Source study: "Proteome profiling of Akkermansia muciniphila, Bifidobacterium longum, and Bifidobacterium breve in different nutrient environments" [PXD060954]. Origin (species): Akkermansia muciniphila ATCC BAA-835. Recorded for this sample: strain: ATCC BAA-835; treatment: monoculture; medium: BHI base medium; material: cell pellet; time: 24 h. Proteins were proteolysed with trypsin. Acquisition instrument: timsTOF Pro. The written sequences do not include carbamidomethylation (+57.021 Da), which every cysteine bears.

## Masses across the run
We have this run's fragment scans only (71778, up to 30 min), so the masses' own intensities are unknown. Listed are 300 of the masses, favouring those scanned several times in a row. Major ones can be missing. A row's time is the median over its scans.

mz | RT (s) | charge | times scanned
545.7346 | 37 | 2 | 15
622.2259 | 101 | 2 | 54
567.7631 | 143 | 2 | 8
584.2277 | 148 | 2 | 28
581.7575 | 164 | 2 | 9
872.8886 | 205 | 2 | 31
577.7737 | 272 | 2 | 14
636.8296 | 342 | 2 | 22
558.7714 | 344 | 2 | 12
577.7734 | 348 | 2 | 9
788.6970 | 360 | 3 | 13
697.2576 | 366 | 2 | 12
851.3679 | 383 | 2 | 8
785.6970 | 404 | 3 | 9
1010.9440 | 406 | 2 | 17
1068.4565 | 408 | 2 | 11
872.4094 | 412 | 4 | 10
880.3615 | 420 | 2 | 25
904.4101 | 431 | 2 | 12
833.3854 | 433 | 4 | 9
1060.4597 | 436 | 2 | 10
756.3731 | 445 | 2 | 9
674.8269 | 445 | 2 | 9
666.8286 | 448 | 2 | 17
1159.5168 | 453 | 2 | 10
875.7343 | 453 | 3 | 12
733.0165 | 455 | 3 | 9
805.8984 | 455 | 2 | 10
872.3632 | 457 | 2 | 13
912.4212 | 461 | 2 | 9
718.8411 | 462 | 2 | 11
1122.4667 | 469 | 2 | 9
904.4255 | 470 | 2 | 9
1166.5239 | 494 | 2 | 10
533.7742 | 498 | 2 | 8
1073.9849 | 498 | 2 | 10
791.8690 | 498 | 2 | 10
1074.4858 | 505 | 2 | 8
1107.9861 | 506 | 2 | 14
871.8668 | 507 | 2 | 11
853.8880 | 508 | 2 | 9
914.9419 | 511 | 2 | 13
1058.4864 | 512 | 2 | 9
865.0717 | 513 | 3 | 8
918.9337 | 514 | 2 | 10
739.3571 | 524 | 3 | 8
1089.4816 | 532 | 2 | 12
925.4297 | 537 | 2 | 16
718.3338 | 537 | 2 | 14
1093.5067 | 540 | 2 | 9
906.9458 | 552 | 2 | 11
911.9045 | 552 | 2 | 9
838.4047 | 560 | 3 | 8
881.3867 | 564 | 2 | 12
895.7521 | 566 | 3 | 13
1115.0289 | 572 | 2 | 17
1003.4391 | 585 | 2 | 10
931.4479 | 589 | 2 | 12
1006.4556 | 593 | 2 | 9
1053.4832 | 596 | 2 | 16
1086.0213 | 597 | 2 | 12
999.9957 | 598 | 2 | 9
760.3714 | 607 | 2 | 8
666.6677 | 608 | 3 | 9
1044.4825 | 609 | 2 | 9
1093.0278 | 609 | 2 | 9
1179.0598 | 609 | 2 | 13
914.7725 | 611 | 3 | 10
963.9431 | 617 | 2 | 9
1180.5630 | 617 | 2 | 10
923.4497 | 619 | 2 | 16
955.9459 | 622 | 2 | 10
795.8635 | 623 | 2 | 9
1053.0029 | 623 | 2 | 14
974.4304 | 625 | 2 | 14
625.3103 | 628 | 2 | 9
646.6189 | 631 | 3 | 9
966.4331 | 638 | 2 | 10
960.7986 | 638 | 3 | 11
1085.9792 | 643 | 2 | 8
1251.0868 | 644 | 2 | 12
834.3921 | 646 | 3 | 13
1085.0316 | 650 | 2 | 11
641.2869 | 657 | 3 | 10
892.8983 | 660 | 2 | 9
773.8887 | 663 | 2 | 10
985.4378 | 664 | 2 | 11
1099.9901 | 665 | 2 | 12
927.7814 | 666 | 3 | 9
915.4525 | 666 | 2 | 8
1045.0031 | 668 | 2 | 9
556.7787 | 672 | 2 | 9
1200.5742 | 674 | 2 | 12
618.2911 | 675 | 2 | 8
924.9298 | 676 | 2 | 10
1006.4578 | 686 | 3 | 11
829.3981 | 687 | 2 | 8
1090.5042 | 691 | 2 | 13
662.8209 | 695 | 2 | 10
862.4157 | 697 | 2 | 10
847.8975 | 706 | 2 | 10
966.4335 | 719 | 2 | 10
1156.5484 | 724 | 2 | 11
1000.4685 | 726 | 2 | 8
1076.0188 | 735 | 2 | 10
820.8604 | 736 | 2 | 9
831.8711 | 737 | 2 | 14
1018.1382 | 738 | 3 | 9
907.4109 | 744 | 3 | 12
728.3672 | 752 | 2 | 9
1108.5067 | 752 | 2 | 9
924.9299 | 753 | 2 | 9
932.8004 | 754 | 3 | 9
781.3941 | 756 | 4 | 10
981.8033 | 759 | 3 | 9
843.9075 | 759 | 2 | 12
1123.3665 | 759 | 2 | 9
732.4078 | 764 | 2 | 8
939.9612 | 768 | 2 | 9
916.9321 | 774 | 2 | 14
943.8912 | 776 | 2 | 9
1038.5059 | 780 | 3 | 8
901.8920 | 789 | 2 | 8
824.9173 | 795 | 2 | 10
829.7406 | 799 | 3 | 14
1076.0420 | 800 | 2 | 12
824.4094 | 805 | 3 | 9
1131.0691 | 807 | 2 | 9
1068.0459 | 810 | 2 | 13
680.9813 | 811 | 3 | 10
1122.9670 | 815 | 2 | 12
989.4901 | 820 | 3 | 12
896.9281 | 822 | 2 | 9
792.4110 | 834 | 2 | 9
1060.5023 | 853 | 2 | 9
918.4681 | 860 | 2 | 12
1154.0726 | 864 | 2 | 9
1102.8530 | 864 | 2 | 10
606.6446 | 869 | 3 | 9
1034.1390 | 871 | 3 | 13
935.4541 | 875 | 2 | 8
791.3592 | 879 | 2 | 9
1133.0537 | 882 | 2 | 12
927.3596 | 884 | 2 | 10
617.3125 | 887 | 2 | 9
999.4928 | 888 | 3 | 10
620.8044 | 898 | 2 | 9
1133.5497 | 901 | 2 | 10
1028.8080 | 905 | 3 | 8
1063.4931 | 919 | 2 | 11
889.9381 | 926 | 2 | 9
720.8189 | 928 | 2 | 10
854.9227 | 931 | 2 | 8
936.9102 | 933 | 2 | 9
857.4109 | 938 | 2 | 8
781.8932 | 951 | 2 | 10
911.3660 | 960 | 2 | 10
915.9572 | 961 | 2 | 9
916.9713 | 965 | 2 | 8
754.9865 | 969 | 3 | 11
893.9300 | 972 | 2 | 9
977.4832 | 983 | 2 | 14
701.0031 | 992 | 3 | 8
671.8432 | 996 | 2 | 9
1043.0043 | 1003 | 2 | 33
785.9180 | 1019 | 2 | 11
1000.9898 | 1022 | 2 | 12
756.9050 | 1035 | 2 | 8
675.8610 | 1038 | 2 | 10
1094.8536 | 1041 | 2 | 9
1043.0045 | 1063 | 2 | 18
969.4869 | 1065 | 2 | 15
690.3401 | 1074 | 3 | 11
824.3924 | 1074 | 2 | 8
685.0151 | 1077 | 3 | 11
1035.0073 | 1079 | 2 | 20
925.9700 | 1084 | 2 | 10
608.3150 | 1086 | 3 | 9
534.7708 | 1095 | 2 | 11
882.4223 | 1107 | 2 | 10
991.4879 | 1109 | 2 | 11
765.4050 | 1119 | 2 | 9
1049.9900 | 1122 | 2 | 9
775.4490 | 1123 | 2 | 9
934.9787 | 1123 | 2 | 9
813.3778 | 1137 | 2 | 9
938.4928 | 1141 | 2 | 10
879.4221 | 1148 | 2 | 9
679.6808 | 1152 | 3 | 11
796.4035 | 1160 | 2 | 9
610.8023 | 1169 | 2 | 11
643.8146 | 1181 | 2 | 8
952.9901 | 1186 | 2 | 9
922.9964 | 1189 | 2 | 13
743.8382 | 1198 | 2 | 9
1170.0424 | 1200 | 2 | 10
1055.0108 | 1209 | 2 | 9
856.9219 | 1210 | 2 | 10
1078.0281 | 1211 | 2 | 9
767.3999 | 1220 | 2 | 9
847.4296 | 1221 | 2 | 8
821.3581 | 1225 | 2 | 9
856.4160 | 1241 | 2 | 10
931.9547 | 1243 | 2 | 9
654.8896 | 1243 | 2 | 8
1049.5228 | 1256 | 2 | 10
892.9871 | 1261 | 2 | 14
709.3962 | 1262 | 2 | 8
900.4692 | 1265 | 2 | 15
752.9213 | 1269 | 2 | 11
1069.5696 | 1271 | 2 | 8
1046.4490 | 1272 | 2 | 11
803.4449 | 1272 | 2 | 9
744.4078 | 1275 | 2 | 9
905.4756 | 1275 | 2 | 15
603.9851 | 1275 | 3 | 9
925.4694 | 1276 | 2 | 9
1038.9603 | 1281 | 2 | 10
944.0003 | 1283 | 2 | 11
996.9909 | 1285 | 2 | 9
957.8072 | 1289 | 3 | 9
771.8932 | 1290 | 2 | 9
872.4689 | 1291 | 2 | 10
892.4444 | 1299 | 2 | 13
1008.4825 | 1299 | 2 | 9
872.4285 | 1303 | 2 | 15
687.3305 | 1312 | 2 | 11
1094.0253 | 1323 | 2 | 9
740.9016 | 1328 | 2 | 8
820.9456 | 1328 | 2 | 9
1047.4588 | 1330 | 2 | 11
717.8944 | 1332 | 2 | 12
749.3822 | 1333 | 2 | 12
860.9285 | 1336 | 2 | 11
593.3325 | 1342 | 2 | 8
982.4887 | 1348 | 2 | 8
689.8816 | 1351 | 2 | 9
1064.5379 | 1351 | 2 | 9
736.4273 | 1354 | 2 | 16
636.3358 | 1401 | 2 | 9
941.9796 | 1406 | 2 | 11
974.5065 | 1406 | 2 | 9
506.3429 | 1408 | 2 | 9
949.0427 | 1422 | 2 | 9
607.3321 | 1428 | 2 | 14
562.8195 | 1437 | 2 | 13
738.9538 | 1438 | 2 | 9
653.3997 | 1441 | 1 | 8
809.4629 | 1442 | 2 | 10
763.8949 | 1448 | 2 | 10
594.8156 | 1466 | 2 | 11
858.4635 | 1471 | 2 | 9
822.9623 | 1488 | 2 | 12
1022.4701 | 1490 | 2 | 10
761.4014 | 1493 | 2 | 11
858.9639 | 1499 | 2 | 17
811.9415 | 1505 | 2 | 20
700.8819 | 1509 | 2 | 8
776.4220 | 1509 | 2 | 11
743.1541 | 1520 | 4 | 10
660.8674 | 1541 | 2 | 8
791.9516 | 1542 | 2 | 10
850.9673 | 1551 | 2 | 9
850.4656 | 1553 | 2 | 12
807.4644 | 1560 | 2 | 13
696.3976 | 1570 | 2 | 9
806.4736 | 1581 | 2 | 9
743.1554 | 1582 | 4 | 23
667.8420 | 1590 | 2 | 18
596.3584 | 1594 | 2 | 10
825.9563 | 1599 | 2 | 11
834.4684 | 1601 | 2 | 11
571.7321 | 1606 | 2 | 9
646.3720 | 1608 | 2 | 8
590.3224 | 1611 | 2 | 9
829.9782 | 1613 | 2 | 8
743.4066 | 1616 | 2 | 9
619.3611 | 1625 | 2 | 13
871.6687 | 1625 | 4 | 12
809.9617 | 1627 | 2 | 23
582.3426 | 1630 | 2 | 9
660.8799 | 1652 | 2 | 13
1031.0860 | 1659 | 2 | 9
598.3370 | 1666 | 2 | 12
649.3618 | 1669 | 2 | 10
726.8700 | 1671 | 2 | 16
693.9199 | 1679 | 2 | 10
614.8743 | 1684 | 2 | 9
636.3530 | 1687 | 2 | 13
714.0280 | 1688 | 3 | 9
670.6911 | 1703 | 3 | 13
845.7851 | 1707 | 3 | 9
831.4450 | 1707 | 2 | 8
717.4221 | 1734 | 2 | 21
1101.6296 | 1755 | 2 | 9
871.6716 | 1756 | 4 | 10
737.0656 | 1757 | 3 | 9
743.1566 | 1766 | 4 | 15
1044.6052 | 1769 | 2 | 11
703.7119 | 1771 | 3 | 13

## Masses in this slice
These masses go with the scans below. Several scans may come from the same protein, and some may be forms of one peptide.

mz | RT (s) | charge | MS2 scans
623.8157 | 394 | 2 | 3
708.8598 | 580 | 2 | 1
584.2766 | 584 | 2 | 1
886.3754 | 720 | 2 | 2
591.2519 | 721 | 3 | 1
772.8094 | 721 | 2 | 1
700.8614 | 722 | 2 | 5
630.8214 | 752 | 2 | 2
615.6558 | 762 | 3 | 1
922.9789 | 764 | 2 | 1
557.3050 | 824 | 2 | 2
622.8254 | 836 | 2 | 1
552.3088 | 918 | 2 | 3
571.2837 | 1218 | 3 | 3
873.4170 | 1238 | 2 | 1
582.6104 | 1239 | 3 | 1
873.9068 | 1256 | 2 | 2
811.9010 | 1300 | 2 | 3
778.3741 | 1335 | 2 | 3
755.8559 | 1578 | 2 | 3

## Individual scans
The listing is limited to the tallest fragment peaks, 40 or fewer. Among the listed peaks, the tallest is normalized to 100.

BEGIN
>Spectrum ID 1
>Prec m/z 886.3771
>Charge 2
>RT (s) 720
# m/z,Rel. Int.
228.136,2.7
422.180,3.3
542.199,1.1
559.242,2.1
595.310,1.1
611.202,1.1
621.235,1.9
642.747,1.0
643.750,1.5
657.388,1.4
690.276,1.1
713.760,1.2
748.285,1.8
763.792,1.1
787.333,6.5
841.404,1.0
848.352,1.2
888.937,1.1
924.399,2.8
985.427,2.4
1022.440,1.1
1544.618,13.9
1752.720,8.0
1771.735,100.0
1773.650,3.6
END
Ranked matches: {"GGIPYMNDHPMHCSR": "almost certain"}
Peak assignments:
m/z 228.136: b3+
m/z 422.180: y3+
m/z 559.242: y4+
m/z 621.235: int. PYMND
m/z 642.747: y10++
m/z 690.276: y5+
m/z 787.333: y6+
m/z 848.352: b8+
m/z 924.399: y7+
m/z 985.427: b9+
m/z 1544.618: y12+
m/z 1771.735: precursor+

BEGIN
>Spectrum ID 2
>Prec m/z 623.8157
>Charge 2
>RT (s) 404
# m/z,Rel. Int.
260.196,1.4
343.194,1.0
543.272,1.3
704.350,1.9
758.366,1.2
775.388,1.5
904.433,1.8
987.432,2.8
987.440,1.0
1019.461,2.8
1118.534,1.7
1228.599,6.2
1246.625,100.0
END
Ranked matches: {"KVDEASQNDIK": "highly likely"}
Peak assignments:
m/z 260.196: y2+
m/z 343.194: b3+
m/z 543.272: b5+
m/z 704.350: y6+
m/z 758.366: b7+
m/z 775.388: y7+
m/z 904.433: y8+
m/z 987.440: b9+
m/z 1019.461: y9+
m/z 1118.534: y10+
m/z 1246.625: precursor+

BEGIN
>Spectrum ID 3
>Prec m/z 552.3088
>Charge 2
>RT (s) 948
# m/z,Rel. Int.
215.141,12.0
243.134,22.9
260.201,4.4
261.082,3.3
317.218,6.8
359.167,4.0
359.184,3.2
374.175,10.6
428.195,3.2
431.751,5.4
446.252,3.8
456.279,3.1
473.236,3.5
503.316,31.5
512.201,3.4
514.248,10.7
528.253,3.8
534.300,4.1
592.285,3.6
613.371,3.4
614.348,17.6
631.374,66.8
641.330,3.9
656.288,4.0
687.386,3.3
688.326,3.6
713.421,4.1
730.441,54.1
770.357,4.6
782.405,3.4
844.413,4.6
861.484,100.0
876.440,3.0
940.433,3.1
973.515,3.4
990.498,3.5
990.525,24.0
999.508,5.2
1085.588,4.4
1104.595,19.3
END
Ranked matches: {"LEMVQSVGIK": "almost certain"}
Peak assignments:
m/z 215.141: a2+
m/z 243.134: b2+
m/z 260.201: y2+
m/z 317.218: y3+
m/z 374.175: b3+
m/z 473.236: b4+
m/z 503.316: y5+
m/z 613.371: y6-H2O+
m/z 614.348: y6-NH3+
m/z 631.374: y6+
m/z 688.326: b6+
m/z 713.421: y7-NH3+
m/z 730.441: y7+
m/z 844.413: b8+
m/z 861.484: y8+
m/z 973.515: y9-NH3+
m/z 990.525: y9+

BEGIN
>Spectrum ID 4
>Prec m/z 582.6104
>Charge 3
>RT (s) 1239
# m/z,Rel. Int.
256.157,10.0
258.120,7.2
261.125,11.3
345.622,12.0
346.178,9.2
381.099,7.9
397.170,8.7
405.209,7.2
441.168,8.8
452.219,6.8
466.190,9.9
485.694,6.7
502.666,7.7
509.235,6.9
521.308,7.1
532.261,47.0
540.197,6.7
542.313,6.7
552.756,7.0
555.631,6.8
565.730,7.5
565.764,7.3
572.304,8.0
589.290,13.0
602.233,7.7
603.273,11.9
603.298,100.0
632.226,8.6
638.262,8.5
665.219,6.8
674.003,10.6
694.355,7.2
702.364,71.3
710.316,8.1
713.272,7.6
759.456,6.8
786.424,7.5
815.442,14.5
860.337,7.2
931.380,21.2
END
Ranked matches: {"EDNPEQFAIVAWNGR": "almost certain"}
Peak assignments:
m/z 258.120: y4-NH3++
m/z 346.178: y3+
m/z 532.261: y4+
m/z 603.298: y5+
m/z 694.355: y12++
m/z 702.364: y6+
m/z 713.272: b6+
m/z 815.442: y7+
m/z 860.337: b7+
m/z 931.380: b8+

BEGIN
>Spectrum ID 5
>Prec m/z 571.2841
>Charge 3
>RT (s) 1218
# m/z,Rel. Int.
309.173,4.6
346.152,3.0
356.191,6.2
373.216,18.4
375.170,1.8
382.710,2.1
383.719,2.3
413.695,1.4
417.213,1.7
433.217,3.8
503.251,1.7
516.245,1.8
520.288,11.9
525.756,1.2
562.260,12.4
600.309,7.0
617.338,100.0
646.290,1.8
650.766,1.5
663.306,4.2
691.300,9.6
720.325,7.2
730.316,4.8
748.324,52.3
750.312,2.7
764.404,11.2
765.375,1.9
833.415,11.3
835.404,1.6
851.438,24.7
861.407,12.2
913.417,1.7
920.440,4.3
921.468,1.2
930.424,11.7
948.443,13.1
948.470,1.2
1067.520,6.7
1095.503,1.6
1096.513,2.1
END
Ranked matches: {"RFEEEGISFPFPTR": "almost certain"}
Peak assignments:
m/z 309.173: y5++
m/z 346.152: b5++
m/z 356.191: y3-NH3+
m/z 373.216: y3+
m/z 382.710: y6++
m/z 417.213: y7-H2O++
m/z 433.217: b3+
m/z 520.288: y4+
m/z 562.260: b4+
m/z 600.309: y5-NH3+
m/z 617.338: y5+
m/z 663.306: a5+
m/z 691.300: b5+
m/z 720.325: a6+
m/z 730.316: b6-H2O+
m/z 748.324: b6+
m/z 764.404: y6+
m/z 833.415: a7+
m/z 851.438: y7+
m/z 861.407: b7+
m/z 920.440: a8+
m/z 930.424: b8-H2O+
m/z 948.443: b8+
m/z 1095.503: b9+
m/z 1096.513: b9+ isotope

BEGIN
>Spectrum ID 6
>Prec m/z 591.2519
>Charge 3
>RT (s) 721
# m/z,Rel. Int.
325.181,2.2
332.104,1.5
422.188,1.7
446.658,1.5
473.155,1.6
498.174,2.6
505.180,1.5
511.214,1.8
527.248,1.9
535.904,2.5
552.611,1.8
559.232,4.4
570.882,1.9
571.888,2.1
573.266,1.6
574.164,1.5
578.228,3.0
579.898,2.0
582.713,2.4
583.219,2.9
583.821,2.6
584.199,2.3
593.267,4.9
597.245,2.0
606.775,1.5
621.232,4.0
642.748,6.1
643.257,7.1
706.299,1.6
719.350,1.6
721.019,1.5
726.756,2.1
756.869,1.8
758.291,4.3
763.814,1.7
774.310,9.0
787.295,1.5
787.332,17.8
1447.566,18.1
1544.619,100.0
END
Same neutral mass as scan 1, at another charge and at about the same time. Shared peaks include that scan's y3+, y4+, y6+, y10++ and y12+.
Ranked matches: {"GGIPYMNDHPMHCSR": "highly likely"}
Peak assignments:
m/z 325.181: b4+
m/z 422.188: y3+
m/z 498.174: int. MNDH
m/z 511.214: y8-H2O++
m/z 559.232: y4+
m/z 621.232: int. PYMND
m/z 642.748: y10++
m/z 758.291: int. PYMNDH
m/z 763.814: y12-H2O++
m/z 787.332: y6+
m/z 1447.566: y11+
m/z 1544.619: y12+

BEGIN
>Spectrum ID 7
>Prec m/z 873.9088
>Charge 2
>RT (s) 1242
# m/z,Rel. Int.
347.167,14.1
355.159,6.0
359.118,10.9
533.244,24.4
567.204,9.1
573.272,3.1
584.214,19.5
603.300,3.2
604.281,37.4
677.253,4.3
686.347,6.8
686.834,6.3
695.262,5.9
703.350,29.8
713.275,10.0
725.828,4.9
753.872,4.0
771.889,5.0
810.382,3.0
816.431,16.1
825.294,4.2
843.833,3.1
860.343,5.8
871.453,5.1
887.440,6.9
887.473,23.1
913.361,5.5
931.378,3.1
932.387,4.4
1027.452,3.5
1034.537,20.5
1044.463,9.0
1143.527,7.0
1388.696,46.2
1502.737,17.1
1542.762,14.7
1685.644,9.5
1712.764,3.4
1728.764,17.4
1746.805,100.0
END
Compared with scan 4, the neutral mass is about 0.99 Da heavier. Shared peaks include that scan's b6+, b7+ and b8+. Shifted by that mass: scan 4's y3+ to 347.167, y4+ to 533.244, y5+ to 604.281, y6+ to 703.350, y7+ to 816.431.
Ranked matches: {"EDNPEQFAIVAWN[Deamidated]GR": "highly likely"}
Peak assignments:
m/z 347.167: y3+
m/z 355.159: int. PEQ
m/z 359.118: b3+
m/z 533.244: y4+
m/z 567.204: b5-H2O+
m/z 604.281: y5+
m/z 686.347: y12-NH3++
m/z 695.262: b6-H2O+
m/z 703.350: y6+
m/z 713.275: b6+
m/z 816.431: y7+
m/z 860.343: b7+
m/z 887.473: y8+
m/z 913.361: b8-H2O+
m/z 931.378: b8+
m/z 1034.537: y9+
m/z 1044.463: b9+
m/z 1143.527: b10+
m/z 1388.696: y12+
m/z 1502.737: y13+
m/z 1746.805: precursor+

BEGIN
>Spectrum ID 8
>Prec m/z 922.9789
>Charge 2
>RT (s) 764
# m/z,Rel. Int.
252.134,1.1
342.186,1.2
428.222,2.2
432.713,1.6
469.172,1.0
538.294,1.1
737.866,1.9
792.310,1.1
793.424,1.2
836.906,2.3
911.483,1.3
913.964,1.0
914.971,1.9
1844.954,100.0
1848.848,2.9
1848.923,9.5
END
Ranked matches: {"KVDEASQNDIKLELDK": "about even"}
Peak assignments:
m/z 913.964: precursor-H2O++
m/z 1844.954: precursor+

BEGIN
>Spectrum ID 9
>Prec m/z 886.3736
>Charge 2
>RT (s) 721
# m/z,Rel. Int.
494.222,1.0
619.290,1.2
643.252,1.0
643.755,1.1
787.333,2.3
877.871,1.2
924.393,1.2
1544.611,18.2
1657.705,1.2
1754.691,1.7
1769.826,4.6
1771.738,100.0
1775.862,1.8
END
The same precursor as scan 1 and at about the same time. Recurring here: that scan's y6+, y7+ and y12+.
Ranked matches: {"GGIPYMNDHPMHCSR": "highly likely"}
Peak assignments:
m/z 619.290: b6+
m/z 787.333: y6+
m/z 877.871: precursor-NH3++
m/z 924.393: y7+
m/z 1544.611: y12+
m/z 1657.705: y13+
m/z 1771.738: precursor+

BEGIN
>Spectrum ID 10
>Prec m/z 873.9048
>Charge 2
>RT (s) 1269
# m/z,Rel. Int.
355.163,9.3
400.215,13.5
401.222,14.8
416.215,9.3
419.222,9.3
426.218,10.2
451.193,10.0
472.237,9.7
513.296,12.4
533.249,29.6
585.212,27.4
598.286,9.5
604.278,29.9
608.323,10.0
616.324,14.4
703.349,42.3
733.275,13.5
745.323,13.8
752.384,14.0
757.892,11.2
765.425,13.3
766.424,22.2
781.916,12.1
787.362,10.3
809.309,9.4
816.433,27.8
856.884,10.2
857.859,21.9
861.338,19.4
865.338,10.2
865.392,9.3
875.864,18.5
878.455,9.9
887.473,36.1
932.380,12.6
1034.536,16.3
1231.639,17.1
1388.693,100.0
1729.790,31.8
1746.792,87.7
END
The same precursor as scan 7 and at about the same time. Recurring here: that scan's y4+, y5+, y6+, y7+, y8+, y9+ and y12+.
Ranked matches: {"EDNPEQFAIVAWN[Deamidated]GR": "highly likely"}
Peak assignments:
m/z 533.249: y4+
m/z 585.212: b5+
m/z 604.278: y5+
m/z 703.349: y6+
m/z 816.433: y7+
m/z 865.392: precursor-NH3++
m/z 887.473: y8+
m/z 1034.536: y9+
m/z 1388.693: y12+
m/z 1746.792: precursor+

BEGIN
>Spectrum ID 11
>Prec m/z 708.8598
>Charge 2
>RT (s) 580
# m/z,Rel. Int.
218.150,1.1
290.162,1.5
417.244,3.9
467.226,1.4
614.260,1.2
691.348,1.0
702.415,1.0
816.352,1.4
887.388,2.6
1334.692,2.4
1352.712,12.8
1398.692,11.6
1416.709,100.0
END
Ranked matches: {"HSLEM[Oxidation]TTAIQAAK": "highly likely"}
Peak assignments:
m/z 218.150: y2+
m/z 417.244: y4+
m/z 467.226: b4+
m/z 614.260: b5+
m/z 702.415: y7+
m/z 816.352: b7+
m/z 887.388: b8+
m/z 1416.709: precursor+

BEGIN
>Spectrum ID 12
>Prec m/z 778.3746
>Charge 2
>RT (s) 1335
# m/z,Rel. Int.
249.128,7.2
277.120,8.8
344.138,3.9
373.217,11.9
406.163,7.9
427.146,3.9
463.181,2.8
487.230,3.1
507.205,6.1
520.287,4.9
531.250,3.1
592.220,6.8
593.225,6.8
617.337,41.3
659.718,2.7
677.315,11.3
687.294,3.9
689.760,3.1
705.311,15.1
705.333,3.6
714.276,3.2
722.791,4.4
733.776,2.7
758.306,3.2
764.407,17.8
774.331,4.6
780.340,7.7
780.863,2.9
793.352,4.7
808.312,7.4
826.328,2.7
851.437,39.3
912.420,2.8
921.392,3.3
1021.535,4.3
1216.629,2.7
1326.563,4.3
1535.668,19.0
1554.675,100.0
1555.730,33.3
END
Against scan 5, the neutral mass is about 156.10 Da lighter. Recurring here: that scan's y3+, y4+, y5+, y6+ and y7+. Shifted by that mass: scan 5's b3+ to 277.120 (b2+ here), b4+ to 406.163 (b3+ here), b6+ to 592.220 (b5+ here), b7+ to 705.311 (b6+ here).
Ranked matches: {"FEEEGISFPFPTR": "almost certain"}
Peak assignments:
m/z 249.128: a2+
m/z 277.120: b2+
m/z 373.217: y3+
m/z 406.163: b3+
m/z 520.287: y4+
m/z 592.220: b5+
m/z 617.337: y5+
m/z 677.315: a6+
m/z 687.294: b6-H2O+
m/z 705.311: b6+
m/z 764.407: y6+
m/z 774.331: b7-H2O+
m/z 851.437: y7+
m/z 921.392: b8-H2O+
m/z 1021.535: y9+
m/z 1555.730: precursor+

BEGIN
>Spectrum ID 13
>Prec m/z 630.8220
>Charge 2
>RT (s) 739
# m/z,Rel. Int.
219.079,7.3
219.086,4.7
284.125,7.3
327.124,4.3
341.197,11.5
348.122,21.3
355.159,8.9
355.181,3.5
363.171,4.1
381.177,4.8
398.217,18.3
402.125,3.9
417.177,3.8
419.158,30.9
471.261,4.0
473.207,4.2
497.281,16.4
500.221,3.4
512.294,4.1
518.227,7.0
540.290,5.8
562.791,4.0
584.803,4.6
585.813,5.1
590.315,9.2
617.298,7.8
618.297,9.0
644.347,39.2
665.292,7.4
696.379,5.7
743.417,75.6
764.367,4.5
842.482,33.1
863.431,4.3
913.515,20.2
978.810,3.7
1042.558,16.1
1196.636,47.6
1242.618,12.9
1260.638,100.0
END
Ranked matches: {"M[Oxidation]AEAVVFVGHGK": "almost certain"}
Peak assignments:
m/z 219.079: b2+
m/z 284.125: b3-CH4SO+
m/z 341.197: y3+
m/z 348.122: b3+
m/z 355.159: b4-CH4SO+
m/z 398.217: y4+
m/z 419.158: b4+
m/z 497.281: y5+
m/z 500.221: b5-H2O+
m/z 518.227: b5+
m/z 617.298: b6+
m/z 644.347: y6+
m/z 743.417: y7+
m/z 764.367: b7+
m/z 842.482: y8+
m/z 863.431: b8+
m/z 913.515: y9+
m/z 1042.558: y10+
m/z 1260.638: precursor+

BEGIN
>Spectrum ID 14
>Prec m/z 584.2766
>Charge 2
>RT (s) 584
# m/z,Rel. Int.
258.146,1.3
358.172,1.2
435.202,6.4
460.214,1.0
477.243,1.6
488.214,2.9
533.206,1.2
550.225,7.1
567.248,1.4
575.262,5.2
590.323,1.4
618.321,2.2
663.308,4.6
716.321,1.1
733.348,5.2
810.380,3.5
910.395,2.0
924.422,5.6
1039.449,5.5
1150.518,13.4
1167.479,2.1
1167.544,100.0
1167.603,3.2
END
Ranked matches: {"KDNFLDCQK": "almost certain"}
Peak assignments:
m/z 258.146: y2-NH3+
m/z 358.172: b3+
m/z 435.202: y3+
m/z 488.214: b4-NH3+
m/z 533.206: y4-NH3+
m/z 550.225: y4+
m/z 618.321: b5+
m/z 663.308: y5+
m/z 716.321: b6-NH3+
m/z 733.348: b6+
m/z 810.380: y6+
m/z 924.422: y7+
m/z 1039.449: y8+
m/z 1167.544: precursor+

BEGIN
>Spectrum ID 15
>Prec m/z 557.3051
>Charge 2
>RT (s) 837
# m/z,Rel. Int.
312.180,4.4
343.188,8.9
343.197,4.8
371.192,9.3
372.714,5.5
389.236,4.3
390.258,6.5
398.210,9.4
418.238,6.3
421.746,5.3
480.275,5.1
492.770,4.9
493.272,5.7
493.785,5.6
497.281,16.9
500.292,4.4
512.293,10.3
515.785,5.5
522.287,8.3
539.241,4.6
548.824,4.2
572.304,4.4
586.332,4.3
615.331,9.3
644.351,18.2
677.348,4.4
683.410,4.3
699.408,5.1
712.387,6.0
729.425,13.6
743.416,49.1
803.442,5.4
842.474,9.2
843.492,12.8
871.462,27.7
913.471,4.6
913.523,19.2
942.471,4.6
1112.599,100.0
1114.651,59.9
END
Against scan 13, this peptide measures about 147.03 Da lighter. Recurring here: that scan's y4+, y5+, y6+, y7+, y8+ and y9+. Shifted by that mass: scan 13's b5+ to 371.192 (b4+ here).
Ranked matches: {"AEAVVFVGHGK": "almost certain"}
Peak assignments:
m/z 343.197: a4+
m/z 371.192: b4+
m/z 398.210: y4+
m/z 421.746: y8++
m/z 497.281: y5+
m/z 644.351: y6+
m/z 743.416: y7+
m/z 842.474: y8+
m/z 913.523: y9+

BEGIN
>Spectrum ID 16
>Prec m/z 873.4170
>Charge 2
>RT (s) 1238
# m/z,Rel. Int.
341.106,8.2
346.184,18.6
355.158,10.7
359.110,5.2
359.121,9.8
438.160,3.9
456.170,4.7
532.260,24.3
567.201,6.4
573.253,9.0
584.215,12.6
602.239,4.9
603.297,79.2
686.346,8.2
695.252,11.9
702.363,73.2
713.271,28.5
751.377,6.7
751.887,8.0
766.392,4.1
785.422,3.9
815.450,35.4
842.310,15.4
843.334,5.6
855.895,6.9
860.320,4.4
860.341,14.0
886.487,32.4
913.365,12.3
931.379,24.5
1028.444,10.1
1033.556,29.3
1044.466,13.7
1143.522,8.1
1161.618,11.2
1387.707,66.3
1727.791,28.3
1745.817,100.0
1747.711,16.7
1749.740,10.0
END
The same neutral mass as scan 4, at another charge and at about the same time. The peaks in common include scan 4's b6+, b7+, b8+, y3+, y4+, y5+, y6+ and y7+.
Ranked matches: {"EDNPEQFAIVAWNGR": "almost certain"}
Peak assignments:
m/z 341.106: b3-H2O+
m/z 346.184: y3+
m/z 355.158: int. PEQ
m/z 359.121: b3+
m/z 438.160: b4-H2O+
m/z 456.170: b4+
m/z 532.260: y4+
m/z 567.201: b5-H2O+
m/z 603.297: y5+
m/z 686.346: int. PEQFAI
m/z 695.252: b6-H2O+
m/z 702.363: y6+
m/z 713.271: b6+
m/z 751.377: y13++
m/z 815.450: y7+
m/z 860.341: b7+
m/z 886.487: y8+
m/z 913.365: b8-H2O+
m/z 931.379: b8+
m/z 1033.556: y9+
m/z 1044.466: b9+
m/z 1143.522: b10+
m/z 1161.618: y10+
m/z 1387.707: y12+
m/z 1745.817: precursor+

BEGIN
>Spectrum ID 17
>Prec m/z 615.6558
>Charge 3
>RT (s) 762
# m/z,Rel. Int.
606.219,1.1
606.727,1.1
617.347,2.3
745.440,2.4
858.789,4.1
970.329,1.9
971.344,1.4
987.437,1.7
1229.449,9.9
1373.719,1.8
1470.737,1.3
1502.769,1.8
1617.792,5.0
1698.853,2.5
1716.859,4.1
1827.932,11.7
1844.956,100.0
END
Against scan 2, this peptide measures about 598.33 Da heavier. Recurring here: scan 2's b9+. Moved by the same mass: scan 2's y7+ to 1373.719 (y12+ here), y8+ to 1502.769 (y13+ here), y9+ to 1617.792 (y14+ here), y10+ to 1716.859 (y15+ here).
Ranked matches: {"KVDEASQNDIKLELDK": "highly likely"}
Peak assignments:
m/z 617.347: y5+
m/z 745.440: y6+
m/z 987.437: b9+
m/z 1373.719: y12+
m/z 1470.737: b13+
m/z 1502.769: y13+
m/z 1617.792: y14+
m/z 1698.853: b15+
m/z 1716.859: y15+
m/z 1844.956: precursor+

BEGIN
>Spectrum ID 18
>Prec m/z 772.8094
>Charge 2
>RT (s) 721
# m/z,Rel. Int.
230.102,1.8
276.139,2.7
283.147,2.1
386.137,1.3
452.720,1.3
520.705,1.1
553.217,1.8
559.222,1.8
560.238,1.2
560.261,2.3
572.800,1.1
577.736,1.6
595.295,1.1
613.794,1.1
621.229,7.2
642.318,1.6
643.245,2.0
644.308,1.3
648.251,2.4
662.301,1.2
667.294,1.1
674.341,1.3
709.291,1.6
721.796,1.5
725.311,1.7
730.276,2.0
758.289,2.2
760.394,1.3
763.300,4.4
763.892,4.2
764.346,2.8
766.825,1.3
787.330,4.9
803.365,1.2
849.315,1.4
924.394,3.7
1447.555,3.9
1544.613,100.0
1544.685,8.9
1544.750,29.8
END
Relative to scan 1, this peptide measures about 227.14 Da lighter. Shared peaks include that scan's y6+ and y7+. Shifted by that mass: scan 1's b8+ to 621.229 (b5+ here), b9+ to 758.289 (b6+ here).
Ranked matches: {"PYMNDHPMHCSR": "about even"}
Peak assignments:
m/z 553.217: b9-H2O++
m/z 621.229: b5+
m/z 758.289: b6+
m/z 787.330: y6+
m/z 924.394: y7+
m/z 1447.555: y11+
m/z 1544.613: precursor+

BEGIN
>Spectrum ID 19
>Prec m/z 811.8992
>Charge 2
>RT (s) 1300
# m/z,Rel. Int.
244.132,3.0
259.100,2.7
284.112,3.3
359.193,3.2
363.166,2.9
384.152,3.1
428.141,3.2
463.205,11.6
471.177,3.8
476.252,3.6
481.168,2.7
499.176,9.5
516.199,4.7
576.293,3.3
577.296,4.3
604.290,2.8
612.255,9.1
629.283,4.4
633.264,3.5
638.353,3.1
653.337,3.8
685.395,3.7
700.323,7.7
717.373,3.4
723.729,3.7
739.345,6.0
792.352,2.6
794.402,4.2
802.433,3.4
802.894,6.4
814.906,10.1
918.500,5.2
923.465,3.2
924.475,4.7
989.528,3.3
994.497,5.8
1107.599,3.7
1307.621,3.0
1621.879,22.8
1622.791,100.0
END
Ranked matches: {"NN[Deamidated]GSAALALAYIACGR": "highly likely"}
Peak assignments:
m/z 259.100: a3+
m/z 428.141: b5-NH3+
m/z 463.205: y4+
m/z 499.176: b6-NH3+
m/z 516.199: b6+
m/z 576.293: y5+
m/z 612.255: b7-NH3+
m/z 629.283: b7+
m/z 700.323: b8+
m/z 739.345: y6+
m/z 802.894: precursor-H2O++
m/z 923.465: y8+
m/z 994.497: y9+
m/z 1107.599: y10+

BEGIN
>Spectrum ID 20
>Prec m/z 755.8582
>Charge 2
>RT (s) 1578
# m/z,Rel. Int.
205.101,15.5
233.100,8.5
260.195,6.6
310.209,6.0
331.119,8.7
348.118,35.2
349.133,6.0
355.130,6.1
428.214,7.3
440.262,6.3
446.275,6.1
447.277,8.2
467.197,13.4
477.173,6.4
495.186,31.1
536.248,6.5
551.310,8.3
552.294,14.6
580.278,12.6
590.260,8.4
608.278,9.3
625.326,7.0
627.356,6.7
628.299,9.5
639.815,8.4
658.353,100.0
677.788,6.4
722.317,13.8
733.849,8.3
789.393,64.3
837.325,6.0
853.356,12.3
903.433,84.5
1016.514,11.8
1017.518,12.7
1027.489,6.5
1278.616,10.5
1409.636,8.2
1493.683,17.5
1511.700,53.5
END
Ranked matches: {"TMDFLNMPDWLK": "almost certain"}
Peak assignments:
m/z 205.101: a2+
m/z 233.100: b2+
m/z 260.195: y2+
m/z 348.118: b3+
m/z 446.275: y3+
m/z 467.197: a4+
m/z 477.173: b4-H2O+
m/z 495.186: b4+
m/z 580.278: a5+
m/z 590.260: b5-H2O+
m/z 608.278: b5+
m/z 639.815: y10++
m/z 658.353: y5+
m/z 722.317: b6+
m/z 789.393: y6+
m/z 853.356: b7+
m/z 903.433: y7+
m/z 1016.514: y8+
m/z 1017.518: y8+ isotope
m/z 1278.616: y10+
m/z 1409.636: y11+

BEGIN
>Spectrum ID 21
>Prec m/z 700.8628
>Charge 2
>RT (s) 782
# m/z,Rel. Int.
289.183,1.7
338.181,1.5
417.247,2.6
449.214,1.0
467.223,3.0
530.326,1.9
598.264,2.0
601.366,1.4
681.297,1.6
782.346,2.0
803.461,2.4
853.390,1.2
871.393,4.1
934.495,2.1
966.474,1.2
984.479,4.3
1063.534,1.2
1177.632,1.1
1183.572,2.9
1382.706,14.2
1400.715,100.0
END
Compared with scan 11, the neutral mass is about 15.99 Da lighter. Shared peaks include that scan's b4+ and y4+. Shifted by that mass: scan 11's b5+ to 598.264, b8+ to 871.393.
Ranked matches: {"HSLEMTTAIQAAK": "almost certain"}
Peak assignments:
m/z 289.183: y3+
m/z 338.181: b3+
m/z 417.247: y4+
m/z 449.214: b4-H2O+
m/z 467.223: b4+
m/z 530.326: y5+
m/z 598.264: b5+
m/z 601.366: y6+
m/z 681.297: b6-H2O+
m/z 782.346: b7-H2O+
m/z 803.461: y8+
m/z 853.390: b8-H2O+
m/z 871.393: b8+
m/z 934.495: y9+
m/z 966.474: b9-H2O+
m/z 984.479: b9+
m/z 1063.534: y10+
m/z 1183.572: b11+
m/z 1400.715: precursor+

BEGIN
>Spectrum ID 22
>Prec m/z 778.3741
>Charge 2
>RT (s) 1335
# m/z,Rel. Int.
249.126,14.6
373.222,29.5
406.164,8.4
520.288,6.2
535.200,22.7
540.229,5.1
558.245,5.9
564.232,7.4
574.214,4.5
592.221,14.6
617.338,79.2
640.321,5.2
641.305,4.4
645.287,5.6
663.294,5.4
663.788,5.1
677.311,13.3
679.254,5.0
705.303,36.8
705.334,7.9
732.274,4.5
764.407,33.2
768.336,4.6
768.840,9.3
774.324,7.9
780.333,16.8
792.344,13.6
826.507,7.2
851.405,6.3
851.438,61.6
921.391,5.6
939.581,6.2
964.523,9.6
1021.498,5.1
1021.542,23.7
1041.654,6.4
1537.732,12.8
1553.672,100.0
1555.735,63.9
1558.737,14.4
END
Same precursor as scan 12 and at about the same time. The peaks in common include scan 12's b5+, b6+, y3+, y4+, y5+, y6+, y7+ and y9+.
Ranked matches: {"FEEEGISFPFPTR": "almost certain"}
Peak assignments:
m/z 249.126: a2+
m/z 373.222: y3+
m/z 406.164: b3+
m/z 520.288: y4+
m/z 535.200: b4+
m/z 564.232: a5+
m/z 574.214: b5-H2O+
m/z 592.221: b5+
m/z 617.338: y5+
m/z 640.321: y11++
m/z 677.311: a6+
m/z 705.303: b6+
m/z 764.407: y6+
m/z 774.324: b7-H2O+
m/z 792.344: b7+
m/z 851.438: y7+
m/z 921.391: b8-H2O+
m/z 964.523: y8+
m/z 1021.542: y9+
m/z 1555.735: precursor+

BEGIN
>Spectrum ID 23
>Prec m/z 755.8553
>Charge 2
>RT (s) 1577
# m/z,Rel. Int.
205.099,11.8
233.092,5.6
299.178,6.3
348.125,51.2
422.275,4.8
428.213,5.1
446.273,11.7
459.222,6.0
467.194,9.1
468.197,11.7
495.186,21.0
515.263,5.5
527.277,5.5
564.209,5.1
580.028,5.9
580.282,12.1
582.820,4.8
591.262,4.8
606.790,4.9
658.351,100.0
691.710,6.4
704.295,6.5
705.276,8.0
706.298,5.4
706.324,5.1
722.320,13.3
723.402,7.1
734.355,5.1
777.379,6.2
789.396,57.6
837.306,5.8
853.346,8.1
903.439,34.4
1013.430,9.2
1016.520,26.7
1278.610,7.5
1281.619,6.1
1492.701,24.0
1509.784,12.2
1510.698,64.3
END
Same precursor as scan 20 and at about the same time. The peaks in common include that scan's b6+, b7+, y3+, y5+, y6+, y7+, y8+ and y10+.
Ranked matches: {"TMDFLNMPDWLK": "almost certain"}
Peak assignments:
m/z 205.099: a2+
m/z 233.092: b2+
m/z 348.125: b3+
m/z 446.273: y3+
m/z 467.194: a4+
m/z 495.186: b4+
m/z 658.351: y5+
m/z 704.295: b6-H2O+
m/z 705.276: b6-NH3+
m/z 722.320: b6+
m/z 789.396: y6+
m/z 853.346: b7+
m/z 903.439: y7+
m/z 1016.520: y8+
m/z 1278.610: y10+
m/z 1510.698: precursor+

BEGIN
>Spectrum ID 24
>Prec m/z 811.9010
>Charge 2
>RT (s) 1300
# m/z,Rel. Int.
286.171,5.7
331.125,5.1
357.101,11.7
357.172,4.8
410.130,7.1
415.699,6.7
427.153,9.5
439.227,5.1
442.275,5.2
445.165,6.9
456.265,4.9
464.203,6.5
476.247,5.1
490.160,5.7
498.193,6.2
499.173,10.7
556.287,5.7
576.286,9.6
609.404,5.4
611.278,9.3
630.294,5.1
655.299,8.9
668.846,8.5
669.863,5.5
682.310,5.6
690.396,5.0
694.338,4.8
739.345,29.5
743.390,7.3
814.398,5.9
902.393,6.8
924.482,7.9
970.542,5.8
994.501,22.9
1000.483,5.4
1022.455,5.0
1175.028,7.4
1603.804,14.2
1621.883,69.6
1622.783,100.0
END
The same precursor as scan 19 and at about the same time. Shared peaks include that scan's y5+, y6+ and y9+.
Ranked matches: {"NN[Deamidated]GSAALALAYIACGR": "more likely than not", "N[Deamidated]NGSAALALAYIACGR": "less likely"}
Too few site-determining ions to place the modification firmly.
Peak assignments for the first candidate:
m/z 357.101: b4-NH3+
m/z 427.153: b5-H2O+
m/z 445.165: b5+
m/z 498.193: b6-H2O+
m/z 499.173: b6-NH3+
m/z 576.286: y5+
m/z 668.846: y13++
m/z 682.310: b8-H2O+
m/z 739.345: y6+
m/z 994.501: y9+
m/z 1622.783: precursor+

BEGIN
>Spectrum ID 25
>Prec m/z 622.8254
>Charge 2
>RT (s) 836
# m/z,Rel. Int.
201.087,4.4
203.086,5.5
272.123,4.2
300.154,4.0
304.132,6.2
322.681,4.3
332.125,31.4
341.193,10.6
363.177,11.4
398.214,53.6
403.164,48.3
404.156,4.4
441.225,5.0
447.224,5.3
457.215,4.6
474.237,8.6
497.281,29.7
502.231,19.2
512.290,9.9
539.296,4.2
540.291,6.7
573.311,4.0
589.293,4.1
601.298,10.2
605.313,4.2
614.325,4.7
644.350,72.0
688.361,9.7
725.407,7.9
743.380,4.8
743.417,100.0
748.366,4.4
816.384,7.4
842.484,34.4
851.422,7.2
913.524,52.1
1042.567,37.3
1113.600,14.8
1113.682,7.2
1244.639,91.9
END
Against scan 13, the neutral mass is about 15.99 Da lighter. The peaks in common include that scan's y3+, y4+, y5+, y6+, y7+, y8+, y9+ and y10+. Moved by the same mass: scan 13's b2+ to 203.086, b3+ to 332.125, b4+ to 403.164, b5+ to 502.231, b6+ to 601.298.
Ranked matches: {"MAEAVVFVGHGK": "almost certain"}
Peak assignments:
m/z 201.087: int. AE
m/z 203.086: b2+
m/z 272.123: int. AEA
m/z 300.154: int. EAV
m/z 304.132: a3+
m/z 322.681: y6++
m/z 332.125: b3+
m/z 341.193: y3+
m/z 398.214: y4+
m/z 403.164: b4+
m/z 441.225: int. FVGH
m/z 474.237: a5+
m/z 497.281: y5+
m/z 502.231: b5+
m/z 601.298: b6+
m/z 644.350: y6+
m/z 743.417: y7+
m/z 748.366: b7+
m/z 842.484: y8+
m/z 913.524: y9+
m/z 1042.567: y10+
m/z 1113.600: y11+
m/z 1244.639: precursor+

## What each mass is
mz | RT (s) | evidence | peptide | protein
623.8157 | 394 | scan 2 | KVDEASQNDIK | Inositol-1-monophosphatase (B2URI2)
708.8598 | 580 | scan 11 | HSLEM[Oxidation]TTAIQAAK | Inositol-1-monophosphatase (B2URI2)
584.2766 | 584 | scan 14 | KDNFLDCQK | MscS Mechanosensitive ion channel (B2UKM1)
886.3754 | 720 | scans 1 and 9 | GGIPYMNDHPMHCSR | Inositol-1-monophosphatase (B2URI2)
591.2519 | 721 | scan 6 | GGIPYMNDHPMHCSR | Inositol-1-monophosphatase (B2URI2)
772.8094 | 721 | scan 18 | PYMNDHPMHCSR (uncertain) | Inositol-1-monophosphatase (B2URI2), if the peptide is right
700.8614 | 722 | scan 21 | HSLEMTTAIQAAK | Inositol-1-monophosphatase (B2URI2)
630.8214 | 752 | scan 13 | M[Oxidation]AEAVVFVGHGK | Inositol-1-monophosphatase (B2URI2)
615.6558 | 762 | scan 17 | KVDEASQNDIKLELDK | Inositol-1-monophosphatase (B2URI2)
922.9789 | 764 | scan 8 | KVDEASQNDIKLELDK (uncertain) | Inositol-1-monophosphatase (B2URI2), if the peptide is right
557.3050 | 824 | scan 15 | AEAVVFVGHGK | Inositol-1-monophosphatase (B2URI2)
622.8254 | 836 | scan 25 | MAEAVVFVGHGK | Inositol-1-monophosphatase (B2URI2)
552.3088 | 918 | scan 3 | LEMVQSVGIK | MscS Mechanosensitive ion channel (B2UKM1)
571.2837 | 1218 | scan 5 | RFEEEGISFPFPTR | MscS Mechanosensitive ion channel (B2UKM1)
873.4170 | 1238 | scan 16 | EDNPEQFAIVAWNGR | Inositol-1-monophosphatase (B2URI2)
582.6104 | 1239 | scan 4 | EDNPEQFAIVAWNGR | Inositol-1-monophosphatase (B2URI2)
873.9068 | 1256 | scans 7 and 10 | EDNPEQFAIVAWN[Deamidated]GR | Inositol-1-monophosphatase (B2URI2)
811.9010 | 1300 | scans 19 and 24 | NN[Deamidated]GSAALALAYIACGR | Inositol-1-monophosphatase (B2URI2)
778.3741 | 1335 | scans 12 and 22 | FEEEGISFPFPTR | MscS Mechanosensitive ion channel (B2UKM1)
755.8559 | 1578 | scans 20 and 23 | TMDFLNMPDWLK | MscS Mechanosensitive ion channel (B2UKM1)

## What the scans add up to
- Scans 1, 2, 4, 6, 7, 9, 10, 11, 13, 15, 16, 17, 19, 21, 24 and 25: 8 peptides of Inositol-1-monophosphatase (Amuc_1242, B2URI2). These scans cover residues 3-15, 30-45, 129-143, 147-158, 182-197 and 231-245 of its 254 residues. Scans 8 and 18 may belong here too.
- Scans 3, 5, 12, 14, 20, 22 and 23: 5 peptides of MscS Mechanosensitive ion channel (Amuc_1320, B2UKM1). These scans cover residues 17-38, 250-258 and 267-280 of its 300 residues.